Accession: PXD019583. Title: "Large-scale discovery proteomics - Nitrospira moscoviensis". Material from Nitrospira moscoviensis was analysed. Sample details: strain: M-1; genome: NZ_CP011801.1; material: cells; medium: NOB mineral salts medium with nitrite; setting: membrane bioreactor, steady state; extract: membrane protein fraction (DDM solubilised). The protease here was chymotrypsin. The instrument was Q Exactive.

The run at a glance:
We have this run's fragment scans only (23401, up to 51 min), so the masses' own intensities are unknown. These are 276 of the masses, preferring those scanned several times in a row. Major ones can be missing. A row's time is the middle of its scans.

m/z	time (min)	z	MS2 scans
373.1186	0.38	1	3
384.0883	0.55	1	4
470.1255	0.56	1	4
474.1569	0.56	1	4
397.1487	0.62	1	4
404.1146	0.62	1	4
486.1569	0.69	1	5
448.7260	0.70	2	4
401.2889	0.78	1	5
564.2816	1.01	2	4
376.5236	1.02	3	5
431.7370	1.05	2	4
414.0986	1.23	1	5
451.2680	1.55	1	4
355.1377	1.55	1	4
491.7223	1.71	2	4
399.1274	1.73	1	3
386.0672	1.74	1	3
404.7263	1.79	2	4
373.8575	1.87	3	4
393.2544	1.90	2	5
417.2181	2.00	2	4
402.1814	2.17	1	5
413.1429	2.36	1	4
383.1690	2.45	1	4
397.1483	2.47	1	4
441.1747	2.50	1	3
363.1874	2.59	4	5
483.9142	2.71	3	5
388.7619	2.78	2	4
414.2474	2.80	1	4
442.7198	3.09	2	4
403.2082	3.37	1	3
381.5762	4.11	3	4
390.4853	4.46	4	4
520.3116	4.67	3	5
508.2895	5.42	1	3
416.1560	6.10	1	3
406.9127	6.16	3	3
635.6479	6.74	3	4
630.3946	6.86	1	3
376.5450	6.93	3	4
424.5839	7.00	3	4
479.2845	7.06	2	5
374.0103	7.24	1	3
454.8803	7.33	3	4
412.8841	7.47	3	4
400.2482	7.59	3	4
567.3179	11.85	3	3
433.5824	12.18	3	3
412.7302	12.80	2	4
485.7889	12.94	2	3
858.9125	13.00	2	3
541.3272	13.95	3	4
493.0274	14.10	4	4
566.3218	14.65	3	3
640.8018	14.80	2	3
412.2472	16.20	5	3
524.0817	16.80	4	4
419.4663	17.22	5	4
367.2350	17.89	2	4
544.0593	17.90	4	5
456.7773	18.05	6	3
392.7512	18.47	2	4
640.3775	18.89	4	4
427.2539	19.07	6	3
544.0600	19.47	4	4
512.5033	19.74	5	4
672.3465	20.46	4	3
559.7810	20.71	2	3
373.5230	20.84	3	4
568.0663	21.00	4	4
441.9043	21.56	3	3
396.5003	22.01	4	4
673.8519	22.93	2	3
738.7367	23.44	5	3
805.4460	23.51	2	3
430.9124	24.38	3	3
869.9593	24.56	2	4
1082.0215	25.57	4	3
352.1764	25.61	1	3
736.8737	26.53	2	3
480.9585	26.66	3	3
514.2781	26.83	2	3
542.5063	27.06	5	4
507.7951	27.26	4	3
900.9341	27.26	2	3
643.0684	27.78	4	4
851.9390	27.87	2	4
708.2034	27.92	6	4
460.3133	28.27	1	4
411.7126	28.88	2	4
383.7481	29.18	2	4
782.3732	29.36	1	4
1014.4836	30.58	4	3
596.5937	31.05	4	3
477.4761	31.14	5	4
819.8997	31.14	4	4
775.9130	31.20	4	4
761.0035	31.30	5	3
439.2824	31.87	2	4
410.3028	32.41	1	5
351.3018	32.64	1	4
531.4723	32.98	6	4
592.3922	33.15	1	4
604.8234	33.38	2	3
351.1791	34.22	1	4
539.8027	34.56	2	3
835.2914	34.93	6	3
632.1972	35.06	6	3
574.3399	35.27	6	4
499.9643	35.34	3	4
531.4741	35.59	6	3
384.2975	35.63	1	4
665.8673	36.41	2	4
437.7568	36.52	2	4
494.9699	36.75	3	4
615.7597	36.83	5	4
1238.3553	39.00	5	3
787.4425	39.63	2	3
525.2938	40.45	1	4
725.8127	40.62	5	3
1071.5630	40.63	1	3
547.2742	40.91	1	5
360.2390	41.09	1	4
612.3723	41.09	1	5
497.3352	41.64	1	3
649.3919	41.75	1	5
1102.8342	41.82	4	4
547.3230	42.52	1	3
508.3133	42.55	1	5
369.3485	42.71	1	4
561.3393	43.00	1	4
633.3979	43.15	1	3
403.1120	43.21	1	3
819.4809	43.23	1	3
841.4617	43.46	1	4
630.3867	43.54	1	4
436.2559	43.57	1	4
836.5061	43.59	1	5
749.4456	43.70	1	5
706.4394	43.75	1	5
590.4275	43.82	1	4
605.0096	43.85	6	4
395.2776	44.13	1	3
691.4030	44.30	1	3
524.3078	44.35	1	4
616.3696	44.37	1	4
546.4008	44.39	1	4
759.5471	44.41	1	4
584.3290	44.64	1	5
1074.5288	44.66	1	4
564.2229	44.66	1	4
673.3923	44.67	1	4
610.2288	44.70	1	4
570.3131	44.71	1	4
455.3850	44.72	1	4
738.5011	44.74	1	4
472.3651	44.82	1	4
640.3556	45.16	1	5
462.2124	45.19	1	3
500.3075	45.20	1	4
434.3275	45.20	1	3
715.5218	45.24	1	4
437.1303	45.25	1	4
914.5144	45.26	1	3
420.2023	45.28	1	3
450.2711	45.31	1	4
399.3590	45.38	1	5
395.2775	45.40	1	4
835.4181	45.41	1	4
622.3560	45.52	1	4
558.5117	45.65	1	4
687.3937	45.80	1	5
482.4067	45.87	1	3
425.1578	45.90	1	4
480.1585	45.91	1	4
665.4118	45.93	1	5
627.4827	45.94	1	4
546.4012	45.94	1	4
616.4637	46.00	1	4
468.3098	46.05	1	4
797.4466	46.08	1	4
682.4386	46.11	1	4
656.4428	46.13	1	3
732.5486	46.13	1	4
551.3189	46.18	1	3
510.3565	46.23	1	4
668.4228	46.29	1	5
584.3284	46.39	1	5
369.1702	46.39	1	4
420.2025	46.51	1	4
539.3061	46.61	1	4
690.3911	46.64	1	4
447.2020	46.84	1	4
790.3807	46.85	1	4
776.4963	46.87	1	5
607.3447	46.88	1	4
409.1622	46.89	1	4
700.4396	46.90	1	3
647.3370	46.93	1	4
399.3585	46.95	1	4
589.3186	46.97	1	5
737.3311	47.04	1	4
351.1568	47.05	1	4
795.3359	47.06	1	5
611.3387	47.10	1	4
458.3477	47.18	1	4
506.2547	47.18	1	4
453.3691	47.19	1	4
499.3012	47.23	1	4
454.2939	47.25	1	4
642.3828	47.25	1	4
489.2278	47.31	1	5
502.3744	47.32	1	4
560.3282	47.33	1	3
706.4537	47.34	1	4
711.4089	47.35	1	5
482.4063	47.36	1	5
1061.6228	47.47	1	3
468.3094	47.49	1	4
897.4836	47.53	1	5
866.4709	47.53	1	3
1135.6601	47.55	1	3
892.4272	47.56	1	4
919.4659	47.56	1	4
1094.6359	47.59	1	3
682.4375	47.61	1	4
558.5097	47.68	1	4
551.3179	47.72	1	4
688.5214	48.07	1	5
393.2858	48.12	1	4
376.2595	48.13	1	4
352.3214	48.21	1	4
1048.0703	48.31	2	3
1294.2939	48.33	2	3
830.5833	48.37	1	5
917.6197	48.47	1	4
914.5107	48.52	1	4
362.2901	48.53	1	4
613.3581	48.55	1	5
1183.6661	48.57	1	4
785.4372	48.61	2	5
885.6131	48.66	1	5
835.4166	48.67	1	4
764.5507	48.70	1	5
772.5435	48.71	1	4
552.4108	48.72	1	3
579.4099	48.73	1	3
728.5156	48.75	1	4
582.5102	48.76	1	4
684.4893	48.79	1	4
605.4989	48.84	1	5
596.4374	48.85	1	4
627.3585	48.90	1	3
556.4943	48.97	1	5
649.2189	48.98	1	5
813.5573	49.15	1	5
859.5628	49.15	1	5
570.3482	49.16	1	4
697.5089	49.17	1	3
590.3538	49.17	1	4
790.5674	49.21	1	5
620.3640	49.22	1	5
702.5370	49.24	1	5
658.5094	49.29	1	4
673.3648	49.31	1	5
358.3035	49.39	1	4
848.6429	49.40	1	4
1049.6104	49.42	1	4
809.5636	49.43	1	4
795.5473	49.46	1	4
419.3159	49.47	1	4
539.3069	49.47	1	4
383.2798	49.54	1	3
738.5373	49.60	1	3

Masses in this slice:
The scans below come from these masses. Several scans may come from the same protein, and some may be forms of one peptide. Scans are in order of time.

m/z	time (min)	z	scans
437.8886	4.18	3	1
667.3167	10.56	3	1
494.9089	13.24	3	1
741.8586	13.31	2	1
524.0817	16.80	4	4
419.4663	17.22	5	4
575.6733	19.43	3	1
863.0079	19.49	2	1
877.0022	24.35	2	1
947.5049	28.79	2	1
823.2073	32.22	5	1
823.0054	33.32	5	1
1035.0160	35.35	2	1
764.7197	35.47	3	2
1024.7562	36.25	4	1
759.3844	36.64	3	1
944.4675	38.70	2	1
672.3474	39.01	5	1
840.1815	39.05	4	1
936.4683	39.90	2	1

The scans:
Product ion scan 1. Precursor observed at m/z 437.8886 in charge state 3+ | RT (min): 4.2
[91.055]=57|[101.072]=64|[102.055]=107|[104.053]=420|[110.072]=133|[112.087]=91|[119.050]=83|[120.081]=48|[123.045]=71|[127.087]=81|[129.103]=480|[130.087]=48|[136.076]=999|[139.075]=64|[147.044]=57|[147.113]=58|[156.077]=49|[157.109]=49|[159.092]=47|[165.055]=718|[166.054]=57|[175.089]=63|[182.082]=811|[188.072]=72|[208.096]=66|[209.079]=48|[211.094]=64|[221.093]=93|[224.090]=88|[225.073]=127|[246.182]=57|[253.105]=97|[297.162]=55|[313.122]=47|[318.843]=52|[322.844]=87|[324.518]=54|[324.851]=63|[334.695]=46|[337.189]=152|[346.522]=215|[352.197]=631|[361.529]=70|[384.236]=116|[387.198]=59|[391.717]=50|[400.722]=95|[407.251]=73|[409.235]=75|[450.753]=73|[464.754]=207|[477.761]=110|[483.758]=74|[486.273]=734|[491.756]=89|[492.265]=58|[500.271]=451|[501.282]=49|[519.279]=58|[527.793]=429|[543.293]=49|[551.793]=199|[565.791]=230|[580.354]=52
Proposed peptide: RTERKEQAMY, probability 99%
Source protein: Penicillin-binding protein activator LpoB (NITMOv2_3177, A0A0K2GF46)
Peak assignments:
| m/z | ion |
|---|---|
| 101.072 | imm Q |
| 102.055 | imm E |
| 104.053 | imm M |
| 112.087 | imm R-NH3 |
| 136.076 | imm Y |
| 182.082 | y1 |
| 313.122 | y2 |
| 387.198 | b3 |
| 391.717 | b6-H2O++ |
| 400.722 | b6++ |
| 464.754 | b7++ |
| 491.756 | b8-NH3++ |
| 500.271 | b8++ |
| 543.293 | internal ERKE |
| 565.791 | b9++ |

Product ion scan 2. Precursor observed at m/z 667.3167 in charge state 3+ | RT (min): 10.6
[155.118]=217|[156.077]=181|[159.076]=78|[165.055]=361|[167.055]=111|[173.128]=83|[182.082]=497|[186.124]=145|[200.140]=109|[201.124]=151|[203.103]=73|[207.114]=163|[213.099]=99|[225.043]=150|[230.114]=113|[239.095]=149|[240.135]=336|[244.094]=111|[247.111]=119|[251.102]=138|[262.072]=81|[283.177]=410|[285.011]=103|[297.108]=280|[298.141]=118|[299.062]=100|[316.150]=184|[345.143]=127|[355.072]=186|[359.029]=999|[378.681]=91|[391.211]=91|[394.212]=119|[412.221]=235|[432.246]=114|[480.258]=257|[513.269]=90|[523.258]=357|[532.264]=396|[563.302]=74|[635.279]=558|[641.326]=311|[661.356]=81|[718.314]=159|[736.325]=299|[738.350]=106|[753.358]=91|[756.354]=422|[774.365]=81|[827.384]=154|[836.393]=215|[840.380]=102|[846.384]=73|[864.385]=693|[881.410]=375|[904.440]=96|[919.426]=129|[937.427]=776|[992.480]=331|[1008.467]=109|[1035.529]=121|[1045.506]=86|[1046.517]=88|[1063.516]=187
Proposed peptide: YAREDTQKAPGKETGADY, probability 99%
Source protein: Penicillin-binding protein activator LpoB (NITMOv2_3177, A0A0K2GF46)
Peak assignments:
| m/z | ion |
|---|---|
| 182.082 | y1 |
| 207.114 | a2 |
| 230.114 | internal TGA |
| 244.094 | internal GAD |
| 283.177 | internal PGK |
| 297.108 | y2 |
| 345.143 | internal DTQ |
| 391.211 | b3 |
| 412.221 | internal PGKE |
| 513.269 | internal PGKET |
| 523.258 | b9-H2O++ |
| 532.264 | b9++ |
| 635.279 | b5 |
| 718.314 | b6-H2O |
| 736.325 | b6 |
| 836.393 | a7 |
| 840.380 | y8 |
| 846.384 | b7-H2O |
| 864.385 | b7 |
| 919.426 | y9-H2O |
| 937.427 | y9 |
| 992.480 | b8 |
| 1008.467 | y10 |
| 1035.529 | a9 |
| 1045.506 | b9-H2O |
| 1046.517 | b9-H2O 13C |
| 1063.516 | b9 |

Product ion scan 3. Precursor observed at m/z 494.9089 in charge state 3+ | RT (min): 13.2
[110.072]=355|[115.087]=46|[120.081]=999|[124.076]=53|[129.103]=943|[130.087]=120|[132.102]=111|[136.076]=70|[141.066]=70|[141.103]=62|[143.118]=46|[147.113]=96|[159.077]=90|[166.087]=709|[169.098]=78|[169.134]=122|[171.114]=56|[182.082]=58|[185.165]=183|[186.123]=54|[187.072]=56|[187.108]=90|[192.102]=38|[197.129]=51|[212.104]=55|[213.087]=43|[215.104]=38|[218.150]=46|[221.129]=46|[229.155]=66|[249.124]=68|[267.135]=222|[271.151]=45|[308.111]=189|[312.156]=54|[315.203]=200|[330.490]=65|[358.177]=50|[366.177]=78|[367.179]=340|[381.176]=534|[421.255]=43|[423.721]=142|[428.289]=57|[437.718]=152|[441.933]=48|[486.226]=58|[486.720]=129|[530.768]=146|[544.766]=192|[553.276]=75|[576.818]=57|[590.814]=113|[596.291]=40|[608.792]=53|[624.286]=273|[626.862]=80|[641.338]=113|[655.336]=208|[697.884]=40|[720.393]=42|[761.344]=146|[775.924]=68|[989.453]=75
Proposed peptide: NRSHEHIDVQTF, probability 99%
Source protein: Penicillin-binding protein activator LpoB (NITMOv2_3177, A0A0K2GF46)
Peak assignments:
| m/z | ion |
|---|---|
| 110.072 | imm H |
| 120.081 | imm F |
| 166.087 | y1 |
| 187.108 | internal DV-CO |
| 215.104 | internal DV |
| 249.124 | y2-H2O |
| 267.135 | y2 |
| 271.151 | b2 |
| 366.177 | internal HID |
| 381.176 | b6++ |
| 437.718 | b7++ |
| 486.226 | b8-H2O++ |
| 486.720 | b8-NH3++ |
| 544.766 | b9++ |
| 596.291 | a5 |
| 608.792 | b10++ |
| 624.286 | b5 |
| 761.344 | b6 |
| 989.453 | b8 |

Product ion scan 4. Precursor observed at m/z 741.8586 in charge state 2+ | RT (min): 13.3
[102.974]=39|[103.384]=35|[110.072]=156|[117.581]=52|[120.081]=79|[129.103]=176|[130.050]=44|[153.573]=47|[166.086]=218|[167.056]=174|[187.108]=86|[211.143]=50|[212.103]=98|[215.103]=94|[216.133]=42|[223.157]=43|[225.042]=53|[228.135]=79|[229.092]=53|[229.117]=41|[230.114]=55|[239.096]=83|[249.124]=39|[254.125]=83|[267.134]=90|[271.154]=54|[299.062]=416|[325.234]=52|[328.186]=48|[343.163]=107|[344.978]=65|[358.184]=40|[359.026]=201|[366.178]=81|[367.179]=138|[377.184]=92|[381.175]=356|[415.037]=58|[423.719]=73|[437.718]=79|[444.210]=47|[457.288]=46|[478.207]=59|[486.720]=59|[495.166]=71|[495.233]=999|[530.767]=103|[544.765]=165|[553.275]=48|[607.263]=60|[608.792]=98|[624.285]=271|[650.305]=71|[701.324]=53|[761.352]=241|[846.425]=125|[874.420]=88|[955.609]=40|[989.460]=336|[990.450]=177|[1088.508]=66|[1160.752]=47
Same neutral mass as scan 3, at another charge and at about the same time. Shared peaks include that scan's b6, b6++, b7++, b8, b9++, b10++, y1 and y2.
Proposed peptide: NRSHEHIDVQTF, probability 99%
Source protein: Penicillin-binding protein activator LpoB (NITMOv2_3177, A0A0K2GF46)
Peak assignments:
| m/z | ion |
|---|---|
| 110.072 | imm H |
| 120.081 | imm F |
| 166.086 | y1 |
| 187.108 | internal DV-CO |
| 212.103 | internal QT-H2O |
| 215.103 | internal DV |
| 228.135 | internal VQ |
| 229.117 | internal ID |
| 230.114 | internal QT |
| 249.124 | y2-H2O |
| 254.125 | b2-NH3 |
| 267.134 | y2 |
| 271.154 | b2 |
| 328.186 | internal IDV |
| 343.163 | internal DVQ |
| 358.184 | b3 |
| 366.178 | internal HID |
| 377.184 | y3-H2O |
| 381.175 | b6++ |
| 437.718 | b7++ |
| 444.210 | internal DVQT |
| 486.720 | b8-NH3++ |
| 544.765 | b9++ |
| 607.263 | b5-NH3 |
| 608.792 | b10++ |
| 624.285 | b5 |
| 650.305 | b11-H2O++ |
| 761.352 | b6 |
| 874.420 | b7 |
| 989.460 | b8 |
| 1088.508 | b9 |

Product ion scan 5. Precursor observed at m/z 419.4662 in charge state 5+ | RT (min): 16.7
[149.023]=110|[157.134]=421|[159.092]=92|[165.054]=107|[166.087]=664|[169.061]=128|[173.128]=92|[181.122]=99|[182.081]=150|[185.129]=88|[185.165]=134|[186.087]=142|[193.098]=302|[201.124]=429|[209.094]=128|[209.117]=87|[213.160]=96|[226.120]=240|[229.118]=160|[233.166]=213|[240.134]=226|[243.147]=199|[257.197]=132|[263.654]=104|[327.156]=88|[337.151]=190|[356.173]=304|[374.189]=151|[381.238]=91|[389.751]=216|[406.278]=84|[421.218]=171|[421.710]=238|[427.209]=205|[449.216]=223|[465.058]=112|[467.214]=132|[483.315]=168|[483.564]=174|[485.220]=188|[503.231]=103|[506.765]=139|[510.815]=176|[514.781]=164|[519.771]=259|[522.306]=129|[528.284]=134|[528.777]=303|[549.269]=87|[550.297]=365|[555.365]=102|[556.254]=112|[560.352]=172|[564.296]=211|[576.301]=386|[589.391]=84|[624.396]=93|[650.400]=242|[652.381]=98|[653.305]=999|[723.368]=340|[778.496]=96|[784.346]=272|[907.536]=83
Proposed peptide: YGQKKIKKVIEKKRTVF, probability 99%
Source protein: Penicillin-binding protein activator LpoB (NITMOv2_3177, A0A0K2GF46)
Peak assignments:
| m/z | ion |
|---|---|
| 166.087 | y1 |
| 193.098 | a2 |
| 381.238 | y6-NH3++ |
| 389.751 | y6++ |
| 510.815 | y8++ |
| 522.306 | y4 |
| 560.352 | y9++ |
| 624.396 | y10++ |
| 650.400 | y5 |
| 778.496 | y6 |
| 907.536 | y7 |

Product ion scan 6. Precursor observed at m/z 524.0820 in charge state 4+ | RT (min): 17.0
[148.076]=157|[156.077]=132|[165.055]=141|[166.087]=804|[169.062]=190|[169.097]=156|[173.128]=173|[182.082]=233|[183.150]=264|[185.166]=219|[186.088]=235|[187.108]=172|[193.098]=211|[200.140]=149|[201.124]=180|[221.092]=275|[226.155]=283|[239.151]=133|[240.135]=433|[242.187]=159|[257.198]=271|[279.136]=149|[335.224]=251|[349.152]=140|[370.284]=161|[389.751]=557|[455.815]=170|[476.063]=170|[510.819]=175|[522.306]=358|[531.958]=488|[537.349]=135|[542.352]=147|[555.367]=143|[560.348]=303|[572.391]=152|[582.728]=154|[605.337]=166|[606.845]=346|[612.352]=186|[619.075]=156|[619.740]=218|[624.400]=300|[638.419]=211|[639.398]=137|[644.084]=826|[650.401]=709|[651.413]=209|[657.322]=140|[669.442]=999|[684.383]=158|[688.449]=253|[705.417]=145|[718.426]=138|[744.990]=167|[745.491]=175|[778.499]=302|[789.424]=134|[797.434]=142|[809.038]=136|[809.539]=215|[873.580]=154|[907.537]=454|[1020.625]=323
Same neutral mass as scan 5, in a different charge state and at about the same time. The peaks in common include scan 5's y4, y5, y6, y6++, y7, y8++, y9++ and y10++.
Proposed peptide: YGQKKIKKVIEKKRTVF, probability 99%
Source protein: Penicillin-binding protein activator LpoB (NITMOv2_3177, A0A0K2GF46)
Peak assignments:
| m/z | ion |
|---|---|
| 148.076 | y1-H2O |
| 166.087 | y1 |
| 173.128 | internal TV-CO |
| 186.088 | internal GQ |
| 193.098 | a2 |
| 201.124 | internal TV |
| 221.092 | b2 |
| 242.187 | internal KI |
| 257.198 | internal KK |
| 349.152 | b3 |
| 370.284 | internal KKI |
| 389.751 | y6++ |
| 510.819 | y8++ |
| 522.306 | y4 |
| 537.349 | b9++ |
| 560.348 | y9++ |
| 605.337 | b5 |
| 624.400 | y10++ |
| 644.084 | y16+++ |
| 650.401 | y5 |
| 688.449 | y11++ |
| 718.426 | b6 |
| 744.990 | y12++ |
| 745.491 | y12++ 13C |
| 778.499 | y6 |
| 809.038 | y13++ |
| 809.539 | y13++ 13C |
| 907.537 | y7 |
| 1020.625 | y8 |

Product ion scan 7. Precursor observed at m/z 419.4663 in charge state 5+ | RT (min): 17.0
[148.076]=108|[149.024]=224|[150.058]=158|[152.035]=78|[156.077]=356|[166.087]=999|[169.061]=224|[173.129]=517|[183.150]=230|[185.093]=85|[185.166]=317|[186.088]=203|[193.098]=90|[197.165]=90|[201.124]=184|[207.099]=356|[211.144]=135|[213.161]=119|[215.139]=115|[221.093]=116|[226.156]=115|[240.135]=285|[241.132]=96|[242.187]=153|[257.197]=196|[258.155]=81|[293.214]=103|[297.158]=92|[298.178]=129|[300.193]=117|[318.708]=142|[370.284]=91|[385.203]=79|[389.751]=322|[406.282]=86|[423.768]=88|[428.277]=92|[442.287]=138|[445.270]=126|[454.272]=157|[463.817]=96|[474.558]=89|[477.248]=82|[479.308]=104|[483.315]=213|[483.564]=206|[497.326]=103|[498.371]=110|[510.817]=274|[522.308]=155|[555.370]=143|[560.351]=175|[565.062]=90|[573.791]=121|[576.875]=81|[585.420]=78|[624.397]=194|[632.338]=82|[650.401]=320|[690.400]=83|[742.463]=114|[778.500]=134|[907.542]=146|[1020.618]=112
Same precursor as scan 5 and at about the same time. Recurring here: that scan's y4, y5, y6, y6++, y7, y8++, y9++ and y10++.
Proposed peptide: YGQKKIKKVIEKKRTVF, probability 99%
Source protein: Penicillin-binding protein activator LpoB (NITMOv2_3177, A0A0K2GF46)
Peak assignments:
| m/z | ion |
|---|---|
| 148.076 | y1-H2O |
| 166.087 | y1 |
| 193.098 | a2 |
| 221.093 | b2 |
| 370.284 | internal KKI |
| 389.751 | y6++ |
| 423.768 | b7++ |
| 445.270 | y7-H2O++ |
| 454.272 | y7++ |
| 477.248 | b4 |
| 479.308 | b8-NH3++ |
| 510.817 | y8++ |
| 522.308 | y4 |
| 560.351 | y9++ |
| 624.397 | y10++ |
| 650.401 | y5 |
| 778.500 | y6 |
| 907.542 | y7 |
| 1020.618 | y8 |

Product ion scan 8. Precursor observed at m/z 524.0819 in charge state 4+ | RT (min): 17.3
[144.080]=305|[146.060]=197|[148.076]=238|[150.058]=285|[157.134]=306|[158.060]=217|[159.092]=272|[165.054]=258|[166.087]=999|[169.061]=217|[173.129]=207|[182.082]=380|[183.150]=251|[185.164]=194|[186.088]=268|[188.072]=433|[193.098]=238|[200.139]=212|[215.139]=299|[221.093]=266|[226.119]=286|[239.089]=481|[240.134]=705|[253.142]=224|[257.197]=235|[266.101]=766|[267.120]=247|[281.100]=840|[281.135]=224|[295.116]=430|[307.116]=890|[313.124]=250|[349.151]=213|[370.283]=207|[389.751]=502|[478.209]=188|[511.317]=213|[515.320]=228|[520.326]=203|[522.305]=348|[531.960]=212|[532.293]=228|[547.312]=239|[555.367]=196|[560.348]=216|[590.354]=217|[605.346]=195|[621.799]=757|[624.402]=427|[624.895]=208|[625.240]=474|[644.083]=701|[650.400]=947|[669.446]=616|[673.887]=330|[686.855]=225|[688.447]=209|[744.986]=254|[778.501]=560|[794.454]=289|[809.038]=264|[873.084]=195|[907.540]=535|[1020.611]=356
The same precursor as scan 6 and at about the same time. Shared peaks include scan 6's y7, y8, y9++, y10++, y11++, y12++, y13++ and y16+++.
Proposed peptide: YGQKKIKKVIEKKRTVF, probability 99%
Source protein: Penicillin-binding protein activator LpoB (NITMOv2_3177, A0A0K2GF46)
Peak assignments:
| m/z | ion |
|---|---|
| 148.076 | y1-H2O |
| 166.087 | y1 |
| 193.098 | a2 |
| 221.093 | b2 |
| 253.142 | y4-NH3++ |
| 349.151 | b3 |
| 370.283 | internal KKI |
| 389.751 | y6++ |
| 522.305 | y4 |
| 560.348 | y9++ |
| 605.346 | b5 |
| 624.402 | y10++ |
| 644.083 | y16+++ |
| 650.400 | y5 |
| 688.447 | y11++ |
| 744.986 | y12++ |
| 778.501 | y6 |
| 809.038 | y13++ |
| 873.084 | y14++ |
| 907.540 | y7 |
| 1020.611 | y8 |

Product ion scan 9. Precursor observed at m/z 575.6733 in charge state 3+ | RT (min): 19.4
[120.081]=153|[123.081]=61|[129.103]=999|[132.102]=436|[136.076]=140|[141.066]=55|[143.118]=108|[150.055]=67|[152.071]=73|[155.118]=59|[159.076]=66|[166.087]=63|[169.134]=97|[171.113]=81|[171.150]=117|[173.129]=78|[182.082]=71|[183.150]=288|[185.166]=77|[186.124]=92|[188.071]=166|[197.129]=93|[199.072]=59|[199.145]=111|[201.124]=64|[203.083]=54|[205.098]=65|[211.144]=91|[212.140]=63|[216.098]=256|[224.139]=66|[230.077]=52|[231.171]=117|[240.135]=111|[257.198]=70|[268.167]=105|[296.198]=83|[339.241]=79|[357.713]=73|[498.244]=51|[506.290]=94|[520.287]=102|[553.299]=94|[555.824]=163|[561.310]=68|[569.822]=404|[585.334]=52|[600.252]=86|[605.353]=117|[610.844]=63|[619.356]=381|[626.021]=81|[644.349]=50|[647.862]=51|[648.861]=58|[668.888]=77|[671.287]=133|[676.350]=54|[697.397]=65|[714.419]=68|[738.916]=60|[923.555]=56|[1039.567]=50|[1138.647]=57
Proposed peptide: SQSKQRQPVVVVGTVL, probability 99%
Source protein: Penicillin-binding protein activator LpoB (NITMOv2_3177, A0A0K2GF46)
Peak assignments:
| m/z | ion |
|---|---|
| 132.102 | y1 |
| 199.072 | b2-NH3 |
| 216.098 | b2 |
| 231.171 | y2 |
| 296.198 | internal PVV |
| 520.287 | b9++ |
| 561.310 | b10-NH3++ |
| 569.822 | b10++ |
| 610.844 | b11-NH3++ |
| 619.356 | b11++ |
| 668.888 | b12++ |
| 697.397 | b13++ |
| 738.916 | b14-H2O++ |
| 1039.567 | b9 |

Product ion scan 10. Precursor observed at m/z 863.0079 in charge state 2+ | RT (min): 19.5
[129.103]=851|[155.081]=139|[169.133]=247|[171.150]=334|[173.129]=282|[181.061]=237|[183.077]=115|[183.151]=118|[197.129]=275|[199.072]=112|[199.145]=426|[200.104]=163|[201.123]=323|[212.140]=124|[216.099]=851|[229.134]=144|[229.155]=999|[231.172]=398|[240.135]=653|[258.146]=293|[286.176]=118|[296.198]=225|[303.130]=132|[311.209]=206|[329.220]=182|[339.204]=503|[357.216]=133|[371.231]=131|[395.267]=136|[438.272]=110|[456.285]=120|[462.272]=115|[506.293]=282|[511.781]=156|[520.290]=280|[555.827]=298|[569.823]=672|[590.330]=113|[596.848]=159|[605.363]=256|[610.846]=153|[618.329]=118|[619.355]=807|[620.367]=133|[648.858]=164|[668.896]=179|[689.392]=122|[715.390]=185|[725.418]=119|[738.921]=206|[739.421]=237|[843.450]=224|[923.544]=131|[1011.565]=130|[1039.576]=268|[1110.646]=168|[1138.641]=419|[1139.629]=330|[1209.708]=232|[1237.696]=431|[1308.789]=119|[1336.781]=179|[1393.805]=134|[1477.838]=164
Same neutral mass as scan 9, at another charge and at about the same time. Shared peaks include that scan's b2, b9, b9++, b10++, b11++, b12++ and y2.
Proposed peptide: SQSKQRQPVVVVGTVL, probability 99%
Source protein: Penicillin-binding protein activator LpoB (NITMOv2_3177, A0A0K2GF46)
Peak assignments:
| m/z | ion |
|---|---|
| 199.072 | b2-NH3 |
| 216.099 | b2 |
| 231.172 | y2 |
| 240.135 | internal VGT-H2O |
| 258.146 | internal VGT |
| 296.198 | internal PVV |
| 303.130 | b3 |
| 357.216 | internal VVGT |
| 371.231 | y4-H2O |
| 395.267 | internal PVVV |
| 511.781 | b9-NH3++ |
| 520.290 | b9++ |
| 569.823 | b10++ |
| 610.846 | b11-NH3++ |
| 619.355 | b11++ |
| 668.896 | b12++ |
| 715.390 | b6 |
| 738.921 | b14-H2O++ |
| 739.421 | b14-NH3++ |
| 843.450 | b7 |
| 1039.576 | b9 |
| 1110.646 | a10 |
| 1138.641 | b10 |
| 1209.708 | a11 |
| 1237.696 | b11 |
| 1308.789 | a12 |
| 1336.781 | b12 |
| 1393.805 | b13 |
| 1477.838 | b14-NH3 |

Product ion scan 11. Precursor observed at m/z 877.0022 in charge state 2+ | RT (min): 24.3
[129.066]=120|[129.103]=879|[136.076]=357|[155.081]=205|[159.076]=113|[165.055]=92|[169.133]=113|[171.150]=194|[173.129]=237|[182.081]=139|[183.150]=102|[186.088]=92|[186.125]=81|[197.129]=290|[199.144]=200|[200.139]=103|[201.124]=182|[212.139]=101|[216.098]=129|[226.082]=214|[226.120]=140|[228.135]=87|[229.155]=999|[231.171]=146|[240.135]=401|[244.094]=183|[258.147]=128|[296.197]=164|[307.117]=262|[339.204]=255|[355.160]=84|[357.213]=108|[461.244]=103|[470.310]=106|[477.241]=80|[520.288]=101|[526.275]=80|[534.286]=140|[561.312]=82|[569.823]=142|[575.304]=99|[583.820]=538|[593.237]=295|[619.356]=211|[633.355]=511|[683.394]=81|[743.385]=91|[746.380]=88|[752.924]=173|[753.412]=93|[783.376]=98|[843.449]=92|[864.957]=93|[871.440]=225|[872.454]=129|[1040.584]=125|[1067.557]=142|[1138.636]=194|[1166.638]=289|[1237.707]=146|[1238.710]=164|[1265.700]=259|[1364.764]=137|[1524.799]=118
Relative to scan 10, this peptide measures about 27.99 Da heavier. Shared peaks include that scan's y2. Moved by the same mass, divided by the ion's charge: that scan's b2 to 244.094, b6 to 743.385, b7 to 871.440, b9 to 1067.557, b9++ to 534.286.
Proposed peptide: (+27.99)-SQSKQRQPVVVVGTVL, probability 80%
Source protein: Penicillin-binding protein activator LpoB (NITMOv2_3177, A0A0K2GF46), if the peptide is right
Peak assignments:
| m/z | ion |
|---|---|
| 216.098 | a2 |
| 226.082 | b2-H2O |
| 231.171 | y2 |
| 240.135 | internal VGT-H2O |
| 244.094 | b2 |
| 258.147 | internal VGT |
| 296.197 | internal PVV |
| 357.213 | internal VVGT |
| 534.286 | b9++ |
| 575.304 | b10-NH3++ |
| 583.820 | b10++ |
| 633.355 | b11++ |
| 743.385 | b6 |
| 752.924 | b14-H2O++ |
| 753.412 | b14-NH3++ |
| 843.449 | a7 |
| 871.440 | b7 |
| 1067.557 | b9 |
| 1138.636 | a10 |
| 1166.638 | b10 |
| 1237.707 | a11 |
| 1238.710 | a11 13C |
| 1265.700 | b11 |
| 1364.764 | b12 |

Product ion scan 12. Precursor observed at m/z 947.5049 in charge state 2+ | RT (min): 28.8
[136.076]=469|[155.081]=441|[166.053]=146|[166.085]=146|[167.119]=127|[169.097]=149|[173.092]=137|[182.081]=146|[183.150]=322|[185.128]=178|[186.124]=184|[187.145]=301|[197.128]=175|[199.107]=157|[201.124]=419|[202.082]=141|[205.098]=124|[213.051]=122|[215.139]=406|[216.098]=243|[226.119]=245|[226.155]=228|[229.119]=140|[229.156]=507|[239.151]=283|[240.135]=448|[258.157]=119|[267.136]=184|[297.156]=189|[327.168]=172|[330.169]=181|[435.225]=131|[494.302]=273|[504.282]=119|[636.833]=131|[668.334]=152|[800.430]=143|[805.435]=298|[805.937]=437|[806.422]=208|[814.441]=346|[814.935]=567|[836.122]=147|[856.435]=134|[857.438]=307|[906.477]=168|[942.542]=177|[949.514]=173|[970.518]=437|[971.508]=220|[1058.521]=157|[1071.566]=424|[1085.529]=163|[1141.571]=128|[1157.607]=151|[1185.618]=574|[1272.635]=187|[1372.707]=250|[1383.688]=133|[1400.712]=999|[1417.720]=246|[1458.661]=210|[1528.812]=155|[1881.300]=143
Proposed peptide: ITDLERELTNSQKVTF, probability 99%
Source protein: Penicillin-binding protein activator LpoB (NITMOv2_3177, A0A0K2GF46)
Peak assignments:
| m/z | ion |
|---|---|
| 166.085 | y1 |
| 187.145 | a2 |
| 197.128 | b2-H2O |
| 201.124 | internal VT |
| 202.082 | internal NS |
| 215.139 | b2 |
| 216.098 | internal TN |
| 229.119 | internal DL |
| 267.136 | y2 |
| 330.169 | b3 |
| 494.302 | y4 |
| 636.833 | b11++ |
| 805.435 | y7-H2O |
| 805.937 | b14-NH3++ |
| 806.422 | y7-NH3 |
| 814.441 | b14++ |
| 856.435 | b15-NH3++ |
| 857.438 | b7 |
| 906.477 | y8-H2O |
| 970.518 | b8 |
| 1071.566 | b9 |
| 1185.618 | b10 |
| 1272.635 | b11 |
| 1372.707 | a12 |
| 1383.688 | b12-NH3 |
| 1400.712 | b12 |
| 1528.812 | b13 |

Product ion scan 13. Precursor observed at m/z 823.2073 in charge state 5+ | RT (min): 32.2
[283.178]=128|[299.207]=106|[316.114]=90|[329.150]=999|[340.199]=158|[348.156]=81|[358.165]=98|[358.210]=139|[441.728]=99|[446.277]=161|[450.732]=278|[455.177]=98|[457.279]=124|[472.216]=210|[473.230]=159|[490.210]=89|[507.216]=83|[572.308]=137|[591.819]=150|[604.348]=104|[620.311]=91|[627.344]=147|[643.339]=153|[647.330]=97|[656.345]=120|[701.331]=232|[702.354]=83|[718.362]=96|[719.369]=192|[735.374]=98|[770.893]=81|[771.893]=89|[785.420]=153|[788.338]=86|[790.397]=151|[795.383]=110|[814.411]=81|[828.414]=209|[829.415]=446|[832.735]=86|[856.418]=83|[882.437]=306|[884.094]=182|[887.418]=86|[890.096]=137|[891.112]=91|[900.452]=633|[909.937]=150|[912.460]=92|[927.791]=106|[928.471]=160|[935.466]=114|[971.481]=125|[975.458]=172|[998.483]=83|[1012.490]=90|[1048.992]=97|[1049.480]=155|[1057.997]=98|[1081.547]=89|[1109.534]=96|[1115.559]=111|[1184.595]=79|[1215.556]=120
Proposed peptide: AREDTQKAPGKETGADYMM(+15.99)KGTIATILDEADGTKAVFY with an M+3 precursor, probability 90%; AREDTQKAPGKETGADYM(+15.99)MKGTIATILDEADGTKAVFY with an M+3 precursor, probability 10%
The site of the modification is ambiguous.
Source protein: Penicillin-binding protein activator LpoB (NITMOv2_3177, A0A0K2GF46)
Peak assignments for the leading candidate:
| m/z | ion |
|---|---|
| 283.178 | internal PGK |
| 299.207 | internal KAV |
| 316.114 | internal DEA |
| 329.150 | y2 |
| 340.199 | internal TQK-H2O |
| 358.165 | internal LDE |
| 358.210 | internal TQK |
| 441.728 | b8-H2O++ |
| 446.277 | internal KAVF |
| 450.732 | b8++ |
| 472.216 | b4 |
| 591.819 | b11++ |
| 627.344 | y5 |
| 647.330 | b12-H2O++ |
| 656.345 | b12++ |
| 701.331 | b6 |
| 735.374 | b14++ |
| 770.893 | b15++ |
| 771.893 | y14++ |
| 785.420 | y7 |
| 828.414 | b16++ |
| 829.415 | b7 |
| 832.735 | b23+++ |
| 856.418 | b24+++ |
| 882.437 | b8-H2O |
| 890.096 | b25+++ |
| 900.452 | b8 |
| 909.937 | b17++ |
| 927.791 | b26+++ |
| 971.481 | y9 |
| 975.458 | b18++ |
| 1048.992 | b19++ |
| 1215.556 | y11 |

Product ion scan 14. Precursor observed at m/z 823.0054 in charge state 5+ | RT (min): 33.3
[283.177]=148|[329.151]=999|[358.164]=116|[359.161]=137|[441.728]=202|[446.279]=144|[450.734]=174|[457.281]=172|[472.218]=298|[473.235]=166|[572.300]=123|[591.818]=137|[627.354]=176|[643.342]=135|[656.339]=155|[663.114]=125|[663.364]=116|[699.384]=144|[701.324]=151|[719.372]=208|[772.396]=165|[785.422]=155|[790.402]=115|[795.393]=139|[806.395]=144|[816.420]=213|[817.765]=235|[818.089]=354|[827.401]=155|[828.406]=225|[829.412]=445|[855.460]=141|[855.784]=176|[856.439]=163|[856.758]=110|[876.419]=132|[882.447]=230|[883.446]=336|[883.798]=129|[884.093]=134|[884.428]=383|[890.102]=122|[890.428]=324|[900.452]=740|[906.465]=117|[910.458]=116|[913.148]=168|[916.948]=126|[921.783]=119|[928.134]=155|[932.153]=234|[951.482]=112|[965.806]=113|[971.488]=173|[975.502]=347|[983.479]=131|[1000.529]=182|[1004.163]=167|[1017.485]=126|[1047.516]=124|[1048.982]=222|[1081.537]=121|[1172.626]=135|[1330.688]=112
Proposed peptide: AREDTQKAPGKETGADYMM(+15.99)KGTIATILDEADGTKAVFY with an M+2 precursor, probability 45%; AREDTQKAPGKETGADYM(+15.99)MKGTIATILDEADGTKAVFY with an M+2 precursor, probability 40%
The site of the modification is ambiguous.
Source protein: Penicillin-binding protein activator LpoB (NITMOv2_3177, A0A0K2GF46)
Peak assignments for the leading candidate:
| m/z | ion |
|---|---|
| 283.177 | internal PGK |
| 329.151 | y2 |
| 358.164 | internal LDE |
| 441.728 | b8-H2O++ |
| 446.279 | internal KAVF |
| 450.734 | b8++ |
| 472.218 | b4 |
| 473.235 | internal DTQK |
| 591.818 | b11++ |
| 627.354 | y5 |
| 656.339 | b12++ |
| 701.324 | b6 |
| 785.422 | y7 |
| 828.406 | b16++ |
| 829.412 | b7 |
| 882.447 | b8-H2O |
| 883.446 | b8-H2O 13C |
| 890.102 | b25+++ |
| 900.452 | b8 |
| 971.488 | y9 |
| 1048.982 | b19++ |

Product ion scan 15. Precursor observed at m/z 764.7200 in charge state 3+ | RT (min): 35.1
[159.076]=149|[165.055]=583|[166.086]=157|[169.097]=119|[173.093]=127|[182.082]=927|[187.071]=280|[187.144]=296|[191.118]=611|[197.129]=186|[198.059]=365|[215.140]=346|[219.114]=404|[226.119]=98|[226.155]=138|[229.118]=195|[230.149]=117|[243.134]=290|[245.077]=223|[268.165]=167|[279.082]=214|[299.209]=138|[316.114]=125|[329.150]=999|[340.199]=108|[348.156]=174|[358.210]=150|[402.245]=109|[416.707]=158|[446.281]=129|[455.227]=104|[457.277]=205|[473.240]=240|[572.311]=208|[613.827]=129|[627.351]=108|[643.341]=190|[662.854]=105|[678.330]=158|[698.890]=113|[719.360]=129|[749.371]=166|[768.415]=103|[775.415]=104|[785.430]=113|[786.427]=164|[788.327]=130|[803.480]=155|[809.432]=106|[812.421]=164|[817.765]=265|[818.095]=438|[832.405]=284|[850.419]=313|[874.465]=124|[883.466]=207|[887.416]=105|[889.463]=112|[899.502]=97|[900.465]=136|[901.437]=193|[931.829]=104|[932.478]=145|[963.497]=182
Proposed peptide: MM(+15.99)KGTIATILDEADGTKAVFY with an M+1 precursor, probability 60%; M(+15.99)MKGTIATILDEADGTKAVFY with an M+1 precursor, probability 40%
The site of the modification is ambiguous.
Source protein: Penicillin-binding protein activator LpoB (NITMOv2_3177, A0A0K2GF46)
Peak assignments for the leading candidate:
| m/z | ion |
|---|---|
| 182.082 | y1 |
| 279.082 | b2 |
| 299.209 | internal KAV |
| 316.114 | internal DEA |
| 329.150 | y2 |
| 358.210 | internal GTKA |
| 416.707 | b8-H2O++ |
| 473.240 | b9-H2O++ |
| 627.351 | y5 |
| 678.330 | b6 |
| 749.371 | b7 |
| 785.430 | y7 |
| 786.427 | y7 13C |
| 832.405 | b8-H2O |
| 850.419 | b8 |
| 899.502 | b9-CH4SO |
| 932.478 | b18++ |
| 963.497 | b9 |

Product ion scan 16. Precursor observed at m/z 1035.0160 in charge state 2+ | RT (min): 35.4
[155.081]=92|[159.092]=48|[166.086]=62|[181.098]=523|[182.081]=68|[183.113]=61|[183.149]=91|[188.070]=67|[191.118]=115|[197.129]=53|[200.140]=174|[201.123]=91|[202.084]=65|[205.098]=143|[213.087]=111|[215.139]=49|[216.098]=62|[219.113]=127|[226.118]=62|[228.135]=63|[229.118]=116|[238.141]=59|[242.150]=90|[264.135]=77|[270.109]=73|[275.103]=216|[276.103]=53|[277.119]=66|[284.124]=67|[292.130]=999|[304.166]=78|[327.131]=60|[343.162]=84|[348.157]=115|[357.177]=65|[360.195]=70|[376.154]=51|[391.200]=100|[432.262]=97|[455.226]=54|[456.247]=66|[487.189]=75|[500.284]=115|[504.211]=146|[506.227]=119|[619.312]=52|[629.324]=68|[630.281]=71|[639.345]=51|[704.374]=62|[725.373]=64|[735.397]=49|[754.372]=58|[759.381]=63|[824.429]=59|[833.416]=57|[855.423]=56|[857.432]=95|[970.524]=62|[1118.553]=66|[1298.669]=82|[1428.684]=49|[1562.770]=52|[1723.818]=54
Proposed peptide: YQVDLQM(+15.99)IDLESNAKVW with an M+1 precursor, probability 99%
Source protein: Penicillin-binding protein activator LpoB (NITMOv2_3177, A0A0K2GF46)
Peak assignments:
| m/z | ion |
|---|---|
| 159.092 | imm W |
| 205.098 | y1 |
| 264.135 | a2 |
| 275.103 | b2-NH3 |
| 292.130 | b2 |
| 304.166 | y2 |
| 343.162 | internal QVD |
| 357.177 | internal DLQ |
| 376.154 | internal M(+15.99)ID |
| 391.200 | b3 |
| 432.262 | y3 |
| 456.247 | internal QVDL |
| 504.211 | internal DLQM(+15.99) |
| 506.227 | b4 |
| 619.312 | b5 |
| 704.374 | y6 |
| 833.416 | y7 |

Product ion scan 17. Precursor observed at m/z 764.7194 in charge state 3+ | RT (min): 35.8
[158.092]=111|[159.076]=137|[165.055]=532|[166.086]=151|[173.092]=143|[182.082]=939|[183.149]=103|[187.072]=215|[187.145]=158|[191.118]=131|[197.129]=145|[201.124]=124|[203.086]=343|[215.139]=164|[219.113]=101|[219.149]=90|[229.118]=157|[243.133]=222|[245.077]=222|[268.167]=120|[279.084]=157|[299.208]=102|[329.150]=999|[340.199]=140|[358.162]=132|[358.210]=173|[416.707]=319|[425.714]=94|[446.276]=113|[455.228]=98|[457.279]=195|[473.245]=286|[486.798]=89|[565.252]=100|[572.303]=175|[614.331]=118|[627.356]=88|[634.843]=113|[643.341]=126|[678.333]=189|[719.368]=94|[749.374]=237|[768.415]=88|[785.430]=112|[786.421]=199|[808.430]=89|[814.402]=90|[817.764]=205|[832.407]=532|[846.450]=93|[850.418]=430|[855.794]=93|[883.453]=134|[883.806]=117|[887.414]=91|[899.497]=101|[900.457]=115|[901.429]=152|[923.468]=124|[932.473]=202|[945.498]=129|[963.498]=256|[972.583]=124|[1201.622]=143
Proposed peptide: MM(+15.99)KGTIATILDEADGTKAVFY with an M+1 precursor, probability 50%; M(+15.99)MKGTIATILDEADGTKAVFY with an M+1 precursor, probability 45%
The site of the modification is ambiguous.
Source protein: Penicillin-binding protein activator LpoB (NITMOv2_3177, A0A0K2GF46)
Peak assignments for the leading candidate:
| m/z | ion |
|---|---|
| 159.076 | internal GT |
| 173.092 | internal AT |
| 182.082 | y1 |
| 187.072 | internal AD |
| 187.145 | internal TI-CO |
| 197.129 | internal TI-H2O |
| 201.124 | internal LD-CO |
| 215.139 | internal TI |
| 229.118 | internal LD |
| 245.077 | internal DE |
| 279.084 | b2 |
| 299.208 | internal KAV |
| 329.150 | y2 |
| 358.162 | internal LDE |
| 358.210 | internal GTKA |
| 416.707 | b8-H2O++ |
| 425.714 | b8++ |
| 446.276 | internal KAVF |
| 473.245 | b9-H2O++ |
| 565.252 | b5 |
| 627.356 | y5 |
| 678.333 | b6 |
| 749.374 | b7 |
| 785.430 | y7 |
| 786.421 | b8-CH4SO |
| 832.407 | b8-H2O |
| 850.418 | b8 |
| 900.457 | y8 |
| 923.468 | b18-H2O++ |
| 932.473 | b18++ |
| 945.498 | b9-H2O |
| 963.498 | b9 |

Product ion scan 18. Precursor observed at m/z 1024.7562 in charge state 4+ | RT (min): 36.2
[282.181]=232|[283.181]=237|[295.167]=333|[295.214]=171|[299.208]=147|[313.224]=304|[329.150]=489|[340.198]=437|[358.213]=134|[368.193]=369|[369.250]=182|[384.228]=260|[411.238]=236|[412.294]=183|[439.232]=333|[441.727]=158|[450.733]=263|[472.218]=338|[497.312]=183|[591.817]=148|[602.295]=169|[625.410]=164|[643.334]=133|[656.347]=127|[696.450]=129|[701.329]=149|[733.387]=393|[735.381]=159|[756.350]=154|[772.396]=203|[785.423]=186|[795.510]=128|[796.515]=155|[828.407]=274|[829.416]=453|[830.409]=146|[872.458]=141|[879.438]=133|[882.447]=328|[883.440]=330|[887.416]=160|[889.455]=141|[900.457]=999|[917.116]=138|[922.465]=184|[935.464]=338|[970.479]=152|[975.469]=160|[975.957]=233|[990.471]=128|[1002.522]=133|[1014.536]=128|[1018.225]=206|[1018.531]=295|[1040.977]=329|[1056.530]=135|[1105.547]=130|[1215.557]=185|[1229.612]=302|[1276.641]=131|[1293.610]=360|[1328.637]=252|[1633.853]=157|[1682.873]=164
Proposed peptide: AREDTQKAPGKETGADYMMKGTIATILDEADGTKAVFY with an M+3 precursor, probability 85%
Source protein: Penicillin-binding protein activator LpoB (NITMOv2_3177, A0A0K2GF46)
Peak assignments:
| m/z | ion |
|---|---|
| 299.208 | internal KAV |
| 329.150 | y2 |
| 340.198 | internal TQK-H2O |
| 358.213 | internal TQK |
| 441.727 | b8-H2O++ |
| 450.733 | b8++ |
| 472.218 | b4 |
| 591.817 | b11++ |
| 656.347 | b12++ |
| 701.329 | b6 |
| 735.381 | b14++ |
| 785.423 | y7 |
| 828.407 | b16++ |
| 829.416 | b7 |
| 872.458 | a8 |
| 882.447 | b8-H2O |
| 883.440 | b8-NH3 |
| 900.457 | b8 |
| 922.465 | b26+++ |
| 975.469 | b18++ |
| 1040.977 | b19++ |
| 1215.557 | y11 |
| 1328.637 | y12 |

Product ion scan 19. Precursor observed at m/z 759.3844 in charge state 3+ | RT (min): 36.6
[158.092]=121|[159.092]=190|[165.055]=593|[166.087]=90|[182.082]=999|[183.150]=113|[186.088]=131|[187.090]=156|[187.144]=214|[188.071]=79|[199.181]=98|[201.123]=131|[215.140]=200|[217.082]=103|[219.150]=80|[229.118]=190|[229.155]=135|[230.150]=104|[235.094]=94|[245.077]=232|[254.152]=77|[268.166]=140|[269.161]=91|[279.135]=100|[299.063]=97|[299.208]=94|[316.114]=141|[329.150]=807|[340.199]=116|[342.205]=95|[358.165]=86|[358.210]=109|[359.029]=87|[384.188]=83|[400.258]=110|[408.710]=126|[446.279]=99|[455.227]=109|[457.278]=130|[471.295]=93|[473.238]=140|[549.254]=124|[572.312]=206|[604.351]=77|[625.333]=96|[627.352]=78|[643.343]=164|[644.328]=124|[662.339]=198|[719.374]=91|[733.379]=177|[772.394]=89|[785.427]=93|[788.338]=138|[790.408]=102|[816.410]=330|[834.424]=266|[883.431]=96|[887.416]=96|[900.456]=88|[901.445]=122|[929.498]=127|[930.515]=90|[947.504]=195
Proposed peptide: MMKGTIATILDEADGTKAVFY with an M+1 precursor, probability 99%
Source protein: Penicillin-binding protein activator LpoB (NITMOv2_3177, A0A0K2GF46)
Peak assignments:
| m/z | ion |
|---|---|
| 182.082 | y1 |
| 187.090 | b3-H2O++ |
| 187.144 | internal TI-CO |
| 201.123 | internal LD-CO |
| 215.140 | internal TI |
| 229.118 | internal LD |
| 230.150 | internal TK |
| 235.094 | a2 |
| 245.077 | b2-H2O |
| 299.208 | internal KAV |
| 316.114 | internal DEA |
| 329.150 | y2 |
| 342.205 | internal ILD |
| 358.165 | internal LDE |
| 358.210 | internal GTKA |
| 400.258 | internal KGTI |
| 408.710 | b8-H2O++ |
| 446.279 | internal KAVF |
| 549.254 | b5 |
| 627.352 | y5 |
| 644.328 | b6-H2O |
| 662.339 | b6 |
| 733.379 | b7 |
| 785.427 | y7 |
| 816.410 | b8-H2O |
| 834.424 | b8 |
| 883.431 | y8-NH3 |
| 900.456 | y8 |
| 929.498 | b9-H2O |
| 947.504 | b9 |

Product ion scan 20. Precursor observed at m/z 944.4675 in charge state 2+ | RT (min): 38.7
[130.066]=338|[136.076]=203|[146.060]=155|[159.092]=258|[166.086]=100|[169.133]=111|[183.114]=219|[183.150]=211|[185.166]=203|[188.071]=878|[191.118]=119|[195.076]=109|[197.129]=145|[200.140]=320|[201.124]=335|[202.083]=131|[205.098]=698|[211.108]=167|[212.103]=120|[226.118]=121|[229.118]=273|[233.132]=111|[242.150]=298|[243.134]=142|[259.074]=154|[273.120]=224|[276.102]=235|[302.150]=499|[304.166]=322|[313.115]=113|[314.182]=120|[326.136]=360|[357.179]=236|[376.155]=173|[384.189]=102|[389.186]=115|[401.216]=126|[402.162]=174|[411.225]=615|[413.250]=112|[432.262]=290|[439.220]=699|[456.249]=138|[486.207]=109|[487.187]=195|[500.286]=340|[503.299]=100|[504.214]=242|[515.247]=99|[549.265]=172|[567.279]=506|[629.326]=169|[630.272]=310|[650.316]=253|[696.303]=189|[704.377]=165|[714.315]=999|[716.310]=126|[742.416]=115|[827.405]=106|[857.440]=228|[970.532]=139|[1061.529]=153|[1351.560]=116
Proposed peptide: (-17.03)-QVDLQM(+15.99)IDLESNAKVW, probability 99%
Source protein: Penicillin-binding protein activator LpoB (NITMOv2_3177, A0A0K2GF46)
Peak assignments:
| m/z | ion |
|---|---|
| 159.092 | imm W |
| 183.114 | a2 |
| 205.098 | y1 |
| 211.108 | b2 |
| 273.120 | internal SNA |
| 304.166 | y2 |
| 314.182 | internal NAK |
| 326.136 | b3 |
| 357.179 | internal DLQ |
| 376.155 | internal M(+15.99)ID |
| 389.186 | internal LQM(+15.99) |
| 401.216 | internal SNAK |
| 402.162 | internal ESNA |
| 411.225 | a4 |
| 413.250 | internal NAKV |
| 432.262 | y3 |
| 439.220 | b4 |
| 456.249 | internal VDLQ |
| 503.299 | y4 |
| 504.214 | internal DLQM(+15.99) |
| 549.265 | b5-H2O |
| 567.279 | b5 |
| 650.316 | b6-CH4SO |
| 696.303 | b6-H2O |
| 704.377 | y6 |
| 714.315 | b6 |
| 827.405 | b7 |
| 1061.529 | y9 |

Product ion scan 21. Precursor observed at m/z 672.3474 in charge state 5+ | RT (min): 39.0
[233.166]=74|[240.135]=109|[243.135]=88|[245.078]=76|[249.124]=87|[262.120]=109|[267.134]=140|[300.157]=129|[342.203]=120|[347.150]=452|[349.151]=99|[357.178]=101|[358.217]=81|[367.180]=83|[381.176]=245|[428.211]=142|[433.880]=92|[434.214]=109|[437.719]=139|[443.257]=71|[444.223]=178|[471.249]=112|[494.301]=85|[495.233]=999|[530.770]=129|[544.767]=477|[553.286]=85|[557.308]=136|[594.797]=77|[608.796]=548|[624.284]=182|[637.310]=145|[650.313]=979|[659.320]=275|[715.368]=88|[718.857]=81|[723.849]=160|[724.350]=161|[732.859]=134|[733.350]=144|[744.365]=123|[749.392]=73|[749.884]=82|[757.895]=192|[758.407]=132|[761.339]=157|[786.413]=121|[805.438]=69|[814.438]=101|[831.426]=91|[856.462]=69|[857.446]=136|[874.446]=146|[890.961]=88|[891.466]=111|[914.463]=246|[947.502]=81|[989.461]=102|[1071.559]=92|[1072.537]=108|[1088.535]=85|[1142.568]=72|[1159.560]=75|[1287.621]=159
Compared with scan 3, the neutral mass is about 1875.00 Da heavier. Recurring here: scan 3's b5, b6, b6++, b7++, b8, b9++, b10++ and y2.
Proposed peptide: NRSHEHIDVQTFITDLERELTNSQKVTF, probability 90%
Source protein: Penicillin-binding protein activator LpoB (NITMOv2_3177, A0A0K2GF46)
Peak assignments:
| m/z | ion |
|---|---|
| 243.135 | internal LE |
| 249.124 | y2-H2O |
| 267.134 | y2 |
| 381.176 | b6++ |
| 437.719 | b7++ |
| 494.301 | y4 |
| 544.767 | b9++ |
| 608.796 | b10++ |
| 624.284 | b5 |
| 650.313 | b11-H2O++ |
| 659.320 | b11++ |
| 723.849 | b12-H2O++ |
| 724.350 | b12-NH3++ |
| 732.859 | b12++ |
| 733.350 | a6 |
| 761.339 | b6 |
| 831.426 | y14-H2O++ |
| 890.961 | y15++ |
| 891.466 | y15++ 13C |
| 947.502 | y16++ |
| 989.461 | b8 |
| 1071.559 | y18++ |
| 1088.535 | b9 |

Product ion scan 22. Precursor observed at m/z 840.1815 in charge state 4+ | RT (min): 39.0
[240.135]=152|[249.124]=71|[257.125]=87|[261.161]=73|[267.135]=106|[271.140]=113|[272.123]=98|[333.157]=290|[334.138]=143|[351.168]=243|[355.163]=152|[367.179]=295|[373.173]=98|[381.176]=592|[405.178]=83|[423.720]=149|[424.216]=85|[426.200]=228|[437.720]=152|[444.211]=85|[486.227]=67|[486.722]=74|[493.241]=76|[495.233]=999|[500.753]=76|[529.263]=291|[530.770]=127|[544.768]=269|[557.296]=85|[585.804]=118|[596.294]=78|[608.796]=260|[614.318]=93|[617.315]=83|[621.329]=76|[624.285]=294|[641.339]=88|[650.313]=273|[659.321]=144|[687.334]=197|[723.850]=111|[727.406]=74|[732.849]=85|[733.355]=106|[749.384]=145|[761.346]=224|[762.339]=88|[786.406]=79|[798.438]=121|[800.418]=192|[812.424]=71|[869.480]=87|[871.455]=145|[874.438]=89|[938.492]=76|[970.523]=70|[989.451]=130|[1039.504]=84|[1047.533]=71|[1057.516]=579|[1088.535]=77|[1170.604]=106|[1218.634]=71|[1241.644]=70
The same neutral mass as scan 21, at another charge and at about the same time. Shared peaks include scan 21's b7++, b8, b9, b9++, b10++, b11++, b12++ and y2.
Proposed peptide: NRSHEHIDVQTFITDLERELTNSQKVTF, probability 90%
Source protein: Penicillin-binding protein activator LpoB (NITMOv2_3177, A0A0K2GF46)
Peak assignments:
| m/z | ion |
|---|---|
| 249.124 | y2-H2O |
| 261.161 | internal FI |
| 267.135 | y2 |
| 381.176 | b6++ |
| 437.720 | b7++ |
| 444.211 | internal DVQT |
| 486.227 | b8-H2O++ |
| 486.722 | b8-NH3++ |
| 544.768 | b9++ |
| 596.294 | a5 |
| 608.796 | b10++ |
| 624.285 | b5 |
| 650.313 | b11-H2O++ |
| 659.321 | b11++ |
| 723.850 | b12-H2O++ |
| 732.849 | b12++ |
| 733.355 | a6 |
| 761.346 | b6 |
| 874.438 | b7 |
| 938.492 | y16-H2O++ |
| 989.451 | b8 |
| 1088.535 | b9 |

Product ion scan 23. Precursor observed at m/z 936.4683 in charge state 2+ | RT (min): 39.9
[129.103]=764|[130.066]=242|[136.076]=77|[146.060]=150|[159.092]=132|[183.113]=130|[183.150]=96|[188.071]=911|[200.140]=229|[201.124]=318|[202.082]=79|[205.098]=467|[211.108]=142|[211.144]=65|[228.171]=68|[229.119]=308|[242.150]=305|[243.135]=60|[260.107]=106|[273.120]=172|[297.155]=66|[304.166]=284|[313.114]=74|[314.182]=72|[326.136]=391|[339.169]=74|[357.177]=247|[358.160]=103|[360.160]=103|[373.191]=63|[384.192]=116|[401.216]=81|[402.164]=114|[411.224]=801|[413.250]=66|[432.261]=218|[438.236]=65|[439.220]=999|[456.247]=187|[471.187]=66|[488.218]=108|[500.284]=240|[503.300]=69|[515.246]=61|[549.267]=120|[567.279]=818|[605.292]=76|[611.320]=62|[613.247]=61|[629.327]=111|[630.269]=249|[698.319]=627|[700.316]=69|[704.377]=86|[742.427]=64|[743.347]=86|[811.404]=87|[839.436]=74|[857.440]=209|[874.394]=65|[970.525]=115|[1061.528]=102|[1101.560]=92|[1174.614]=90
Compared with scan 20, this peptide measures about 16.00 Da lighter. The peaks in common include scan 20's b4, b5, y1, y2, y3, y4, y6 and y9. Shifted by that mass: that scan's b6 to 698.319, b7 to 811.404.
Proposed peptide: (-17.03)-QVDLQMIDLESNAKVW, probability 99%
Source protein: Penicillin-binding protein activator LpoB (NITMOv2_3177, A0A0K2GF46)
Peak assignments:
| m/z | ion |
|---|---|
| 159.092 | imm W |
| 183.113 | a2 |
| 205.098 | y1 |
| 211.108 | b2 |
| 273.120 | internal SNA |
| 304.166 | y2 |
| 314.182 | internal NAK |
| 326.136 | b3 |
| 357.177 | internal DLQ |
| 358.160 | internal DLE |
| 360.160 | internal MID |
| 373.191 | internal LQM |
| 401.216 | internal SNAK |
| 402.164 | internal ESNA |
| 411.224 | a4 |
| 413.250 | internal NAKV |
| 432.261 | y3 |
| 439.220 | b4 |
| 456.247 | internal VDLQ |
| 488.218 | internal DLQM |
| 503.300 | y4 |
| 549.267 | b5-H2O |
| 567.279 | b5 |
| 698.319 | b6 |
| 704.377 | y6 |
| 811.404 | b7 |
| 1061.528 | y9 |
| 1174.614 | y10 |

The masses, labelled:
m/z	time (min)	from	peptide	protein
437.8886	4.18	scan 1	RTERKEQAMY	Penicillin-binding protein activator LpoB (A0A0K2GF46)
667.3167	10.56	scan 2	YAREDTQKAPGKETGADY	Penicillin-binding protein activator LpoB (A0A0K2GF46)
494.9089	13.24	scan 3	NRSHEHIDVQTF	Penicillin-binding protein activator LpoB (A0A0K2GF46)
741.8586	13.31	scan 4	NRSHEHIDVQTF	Penicillin-binding protein activator LpoB (A0A0K2GF46)
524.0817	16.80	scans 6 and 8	YGQKKIKKVIEKKRTVF	Penicillin-binding protein activator LpoB (A0A0K2GF46)
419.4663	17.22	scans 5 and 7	YGQKKIKKVIEKKRTVF	Penicillin-binding protein activator LpoB (A0A0K2GF46)
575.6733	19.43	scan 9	SQSKQRQPVVVVGTVL	Penicillin-binding protein activator LpoB (A0A0K2GF46)
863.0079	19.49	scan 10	SQSKQRQPVVVVGTVL	Penicillin-binding protein activator LpoB (A0A0K2GF46)
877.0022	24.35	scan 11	(+27.99)-SQSKQRQPVVVVGTVL (uncertain)	Penicillin-binding protein activator LpoB (A0A0K2GF46), if the peptide is right
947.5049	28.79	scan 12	ITDLERELTNSQKVTF	Penicillin-binding protein activator LpoB (A0A0K2GF46)
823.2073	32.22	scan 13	AREDTQKAPGKETGADYMM(+15.99)KGTIATILDEADGTKAVFY with an M+3 precursor (site uncertain)	Penicillin-binding protein activator LpoB (A0A0K2GF46)
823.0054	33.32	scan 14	AREDTQKAPGKETGADYMM(+15.99)KGTIATILDEADGTKAVFY with an M+2 precursor (site uncertain)	Penicillin-binding protein activator LpoB (A0A0K2GF46)
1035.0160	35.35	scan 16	YQVDLQM(+15.99)IDLESNAKVW with an M+1 precursor	Penicillin-binding protein activator LpoB (A0A0K2GF46)
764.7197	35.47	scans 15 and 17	MM(+15.99)KGTIATILDEADGTKAVFY with an M+1 precursor (site uncertain)	Penicillin-binding protein activator LpoB (A0A0K2GF46)
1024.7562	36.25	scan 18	AREDTQKAPGKETGADYMMKGTIATILDEADGTKAVFY with an M+3 precursor	Penicillin-binding protein activator LpoB (A0A0K2GF46)
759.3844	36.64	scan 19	MMKGTIATILDEADGTKAVFY with an M+1 precursor	Penicillin-binding protein activator LpoB (A0A0K2GF46)
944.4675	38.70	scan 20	(-17.03)-QVDLQM(+15.99)IDLESNAKVW	Penicillin-binding protein activator LpoB (A0A0K2GF46)
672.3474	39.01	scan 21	NRSHEHIDVQTFITDLERELTNSQKVTF	Penicillin-binding protein activator LpoB (A0A0K2GF46)
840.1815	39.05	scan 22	NRSHEHIDVQTFITDLERELTNSQKVTF	Penicillin-binding protein activator LpoB (A0A0K2GF46)
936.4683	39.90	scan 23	(-17.03)-QVDLQMIDLESNAKVW	Penicillin-binding protein activator LpoB (A0A0K2GF46)

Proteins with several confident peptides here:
- Scans 1, 2, 3, 4, 5, 6, 7, 8, 9, 10, 12, 13, 14, 15, 16, 17, 18, 19, 20, 21, 22 and 23: 11 peptides of Penicillin-binding protein activator LpoB (NITMOv2_3177, A0A0K2GF46). These scans cover residues 69-112 and 123-203 of its 203 residues. Scan 11 may belong here too.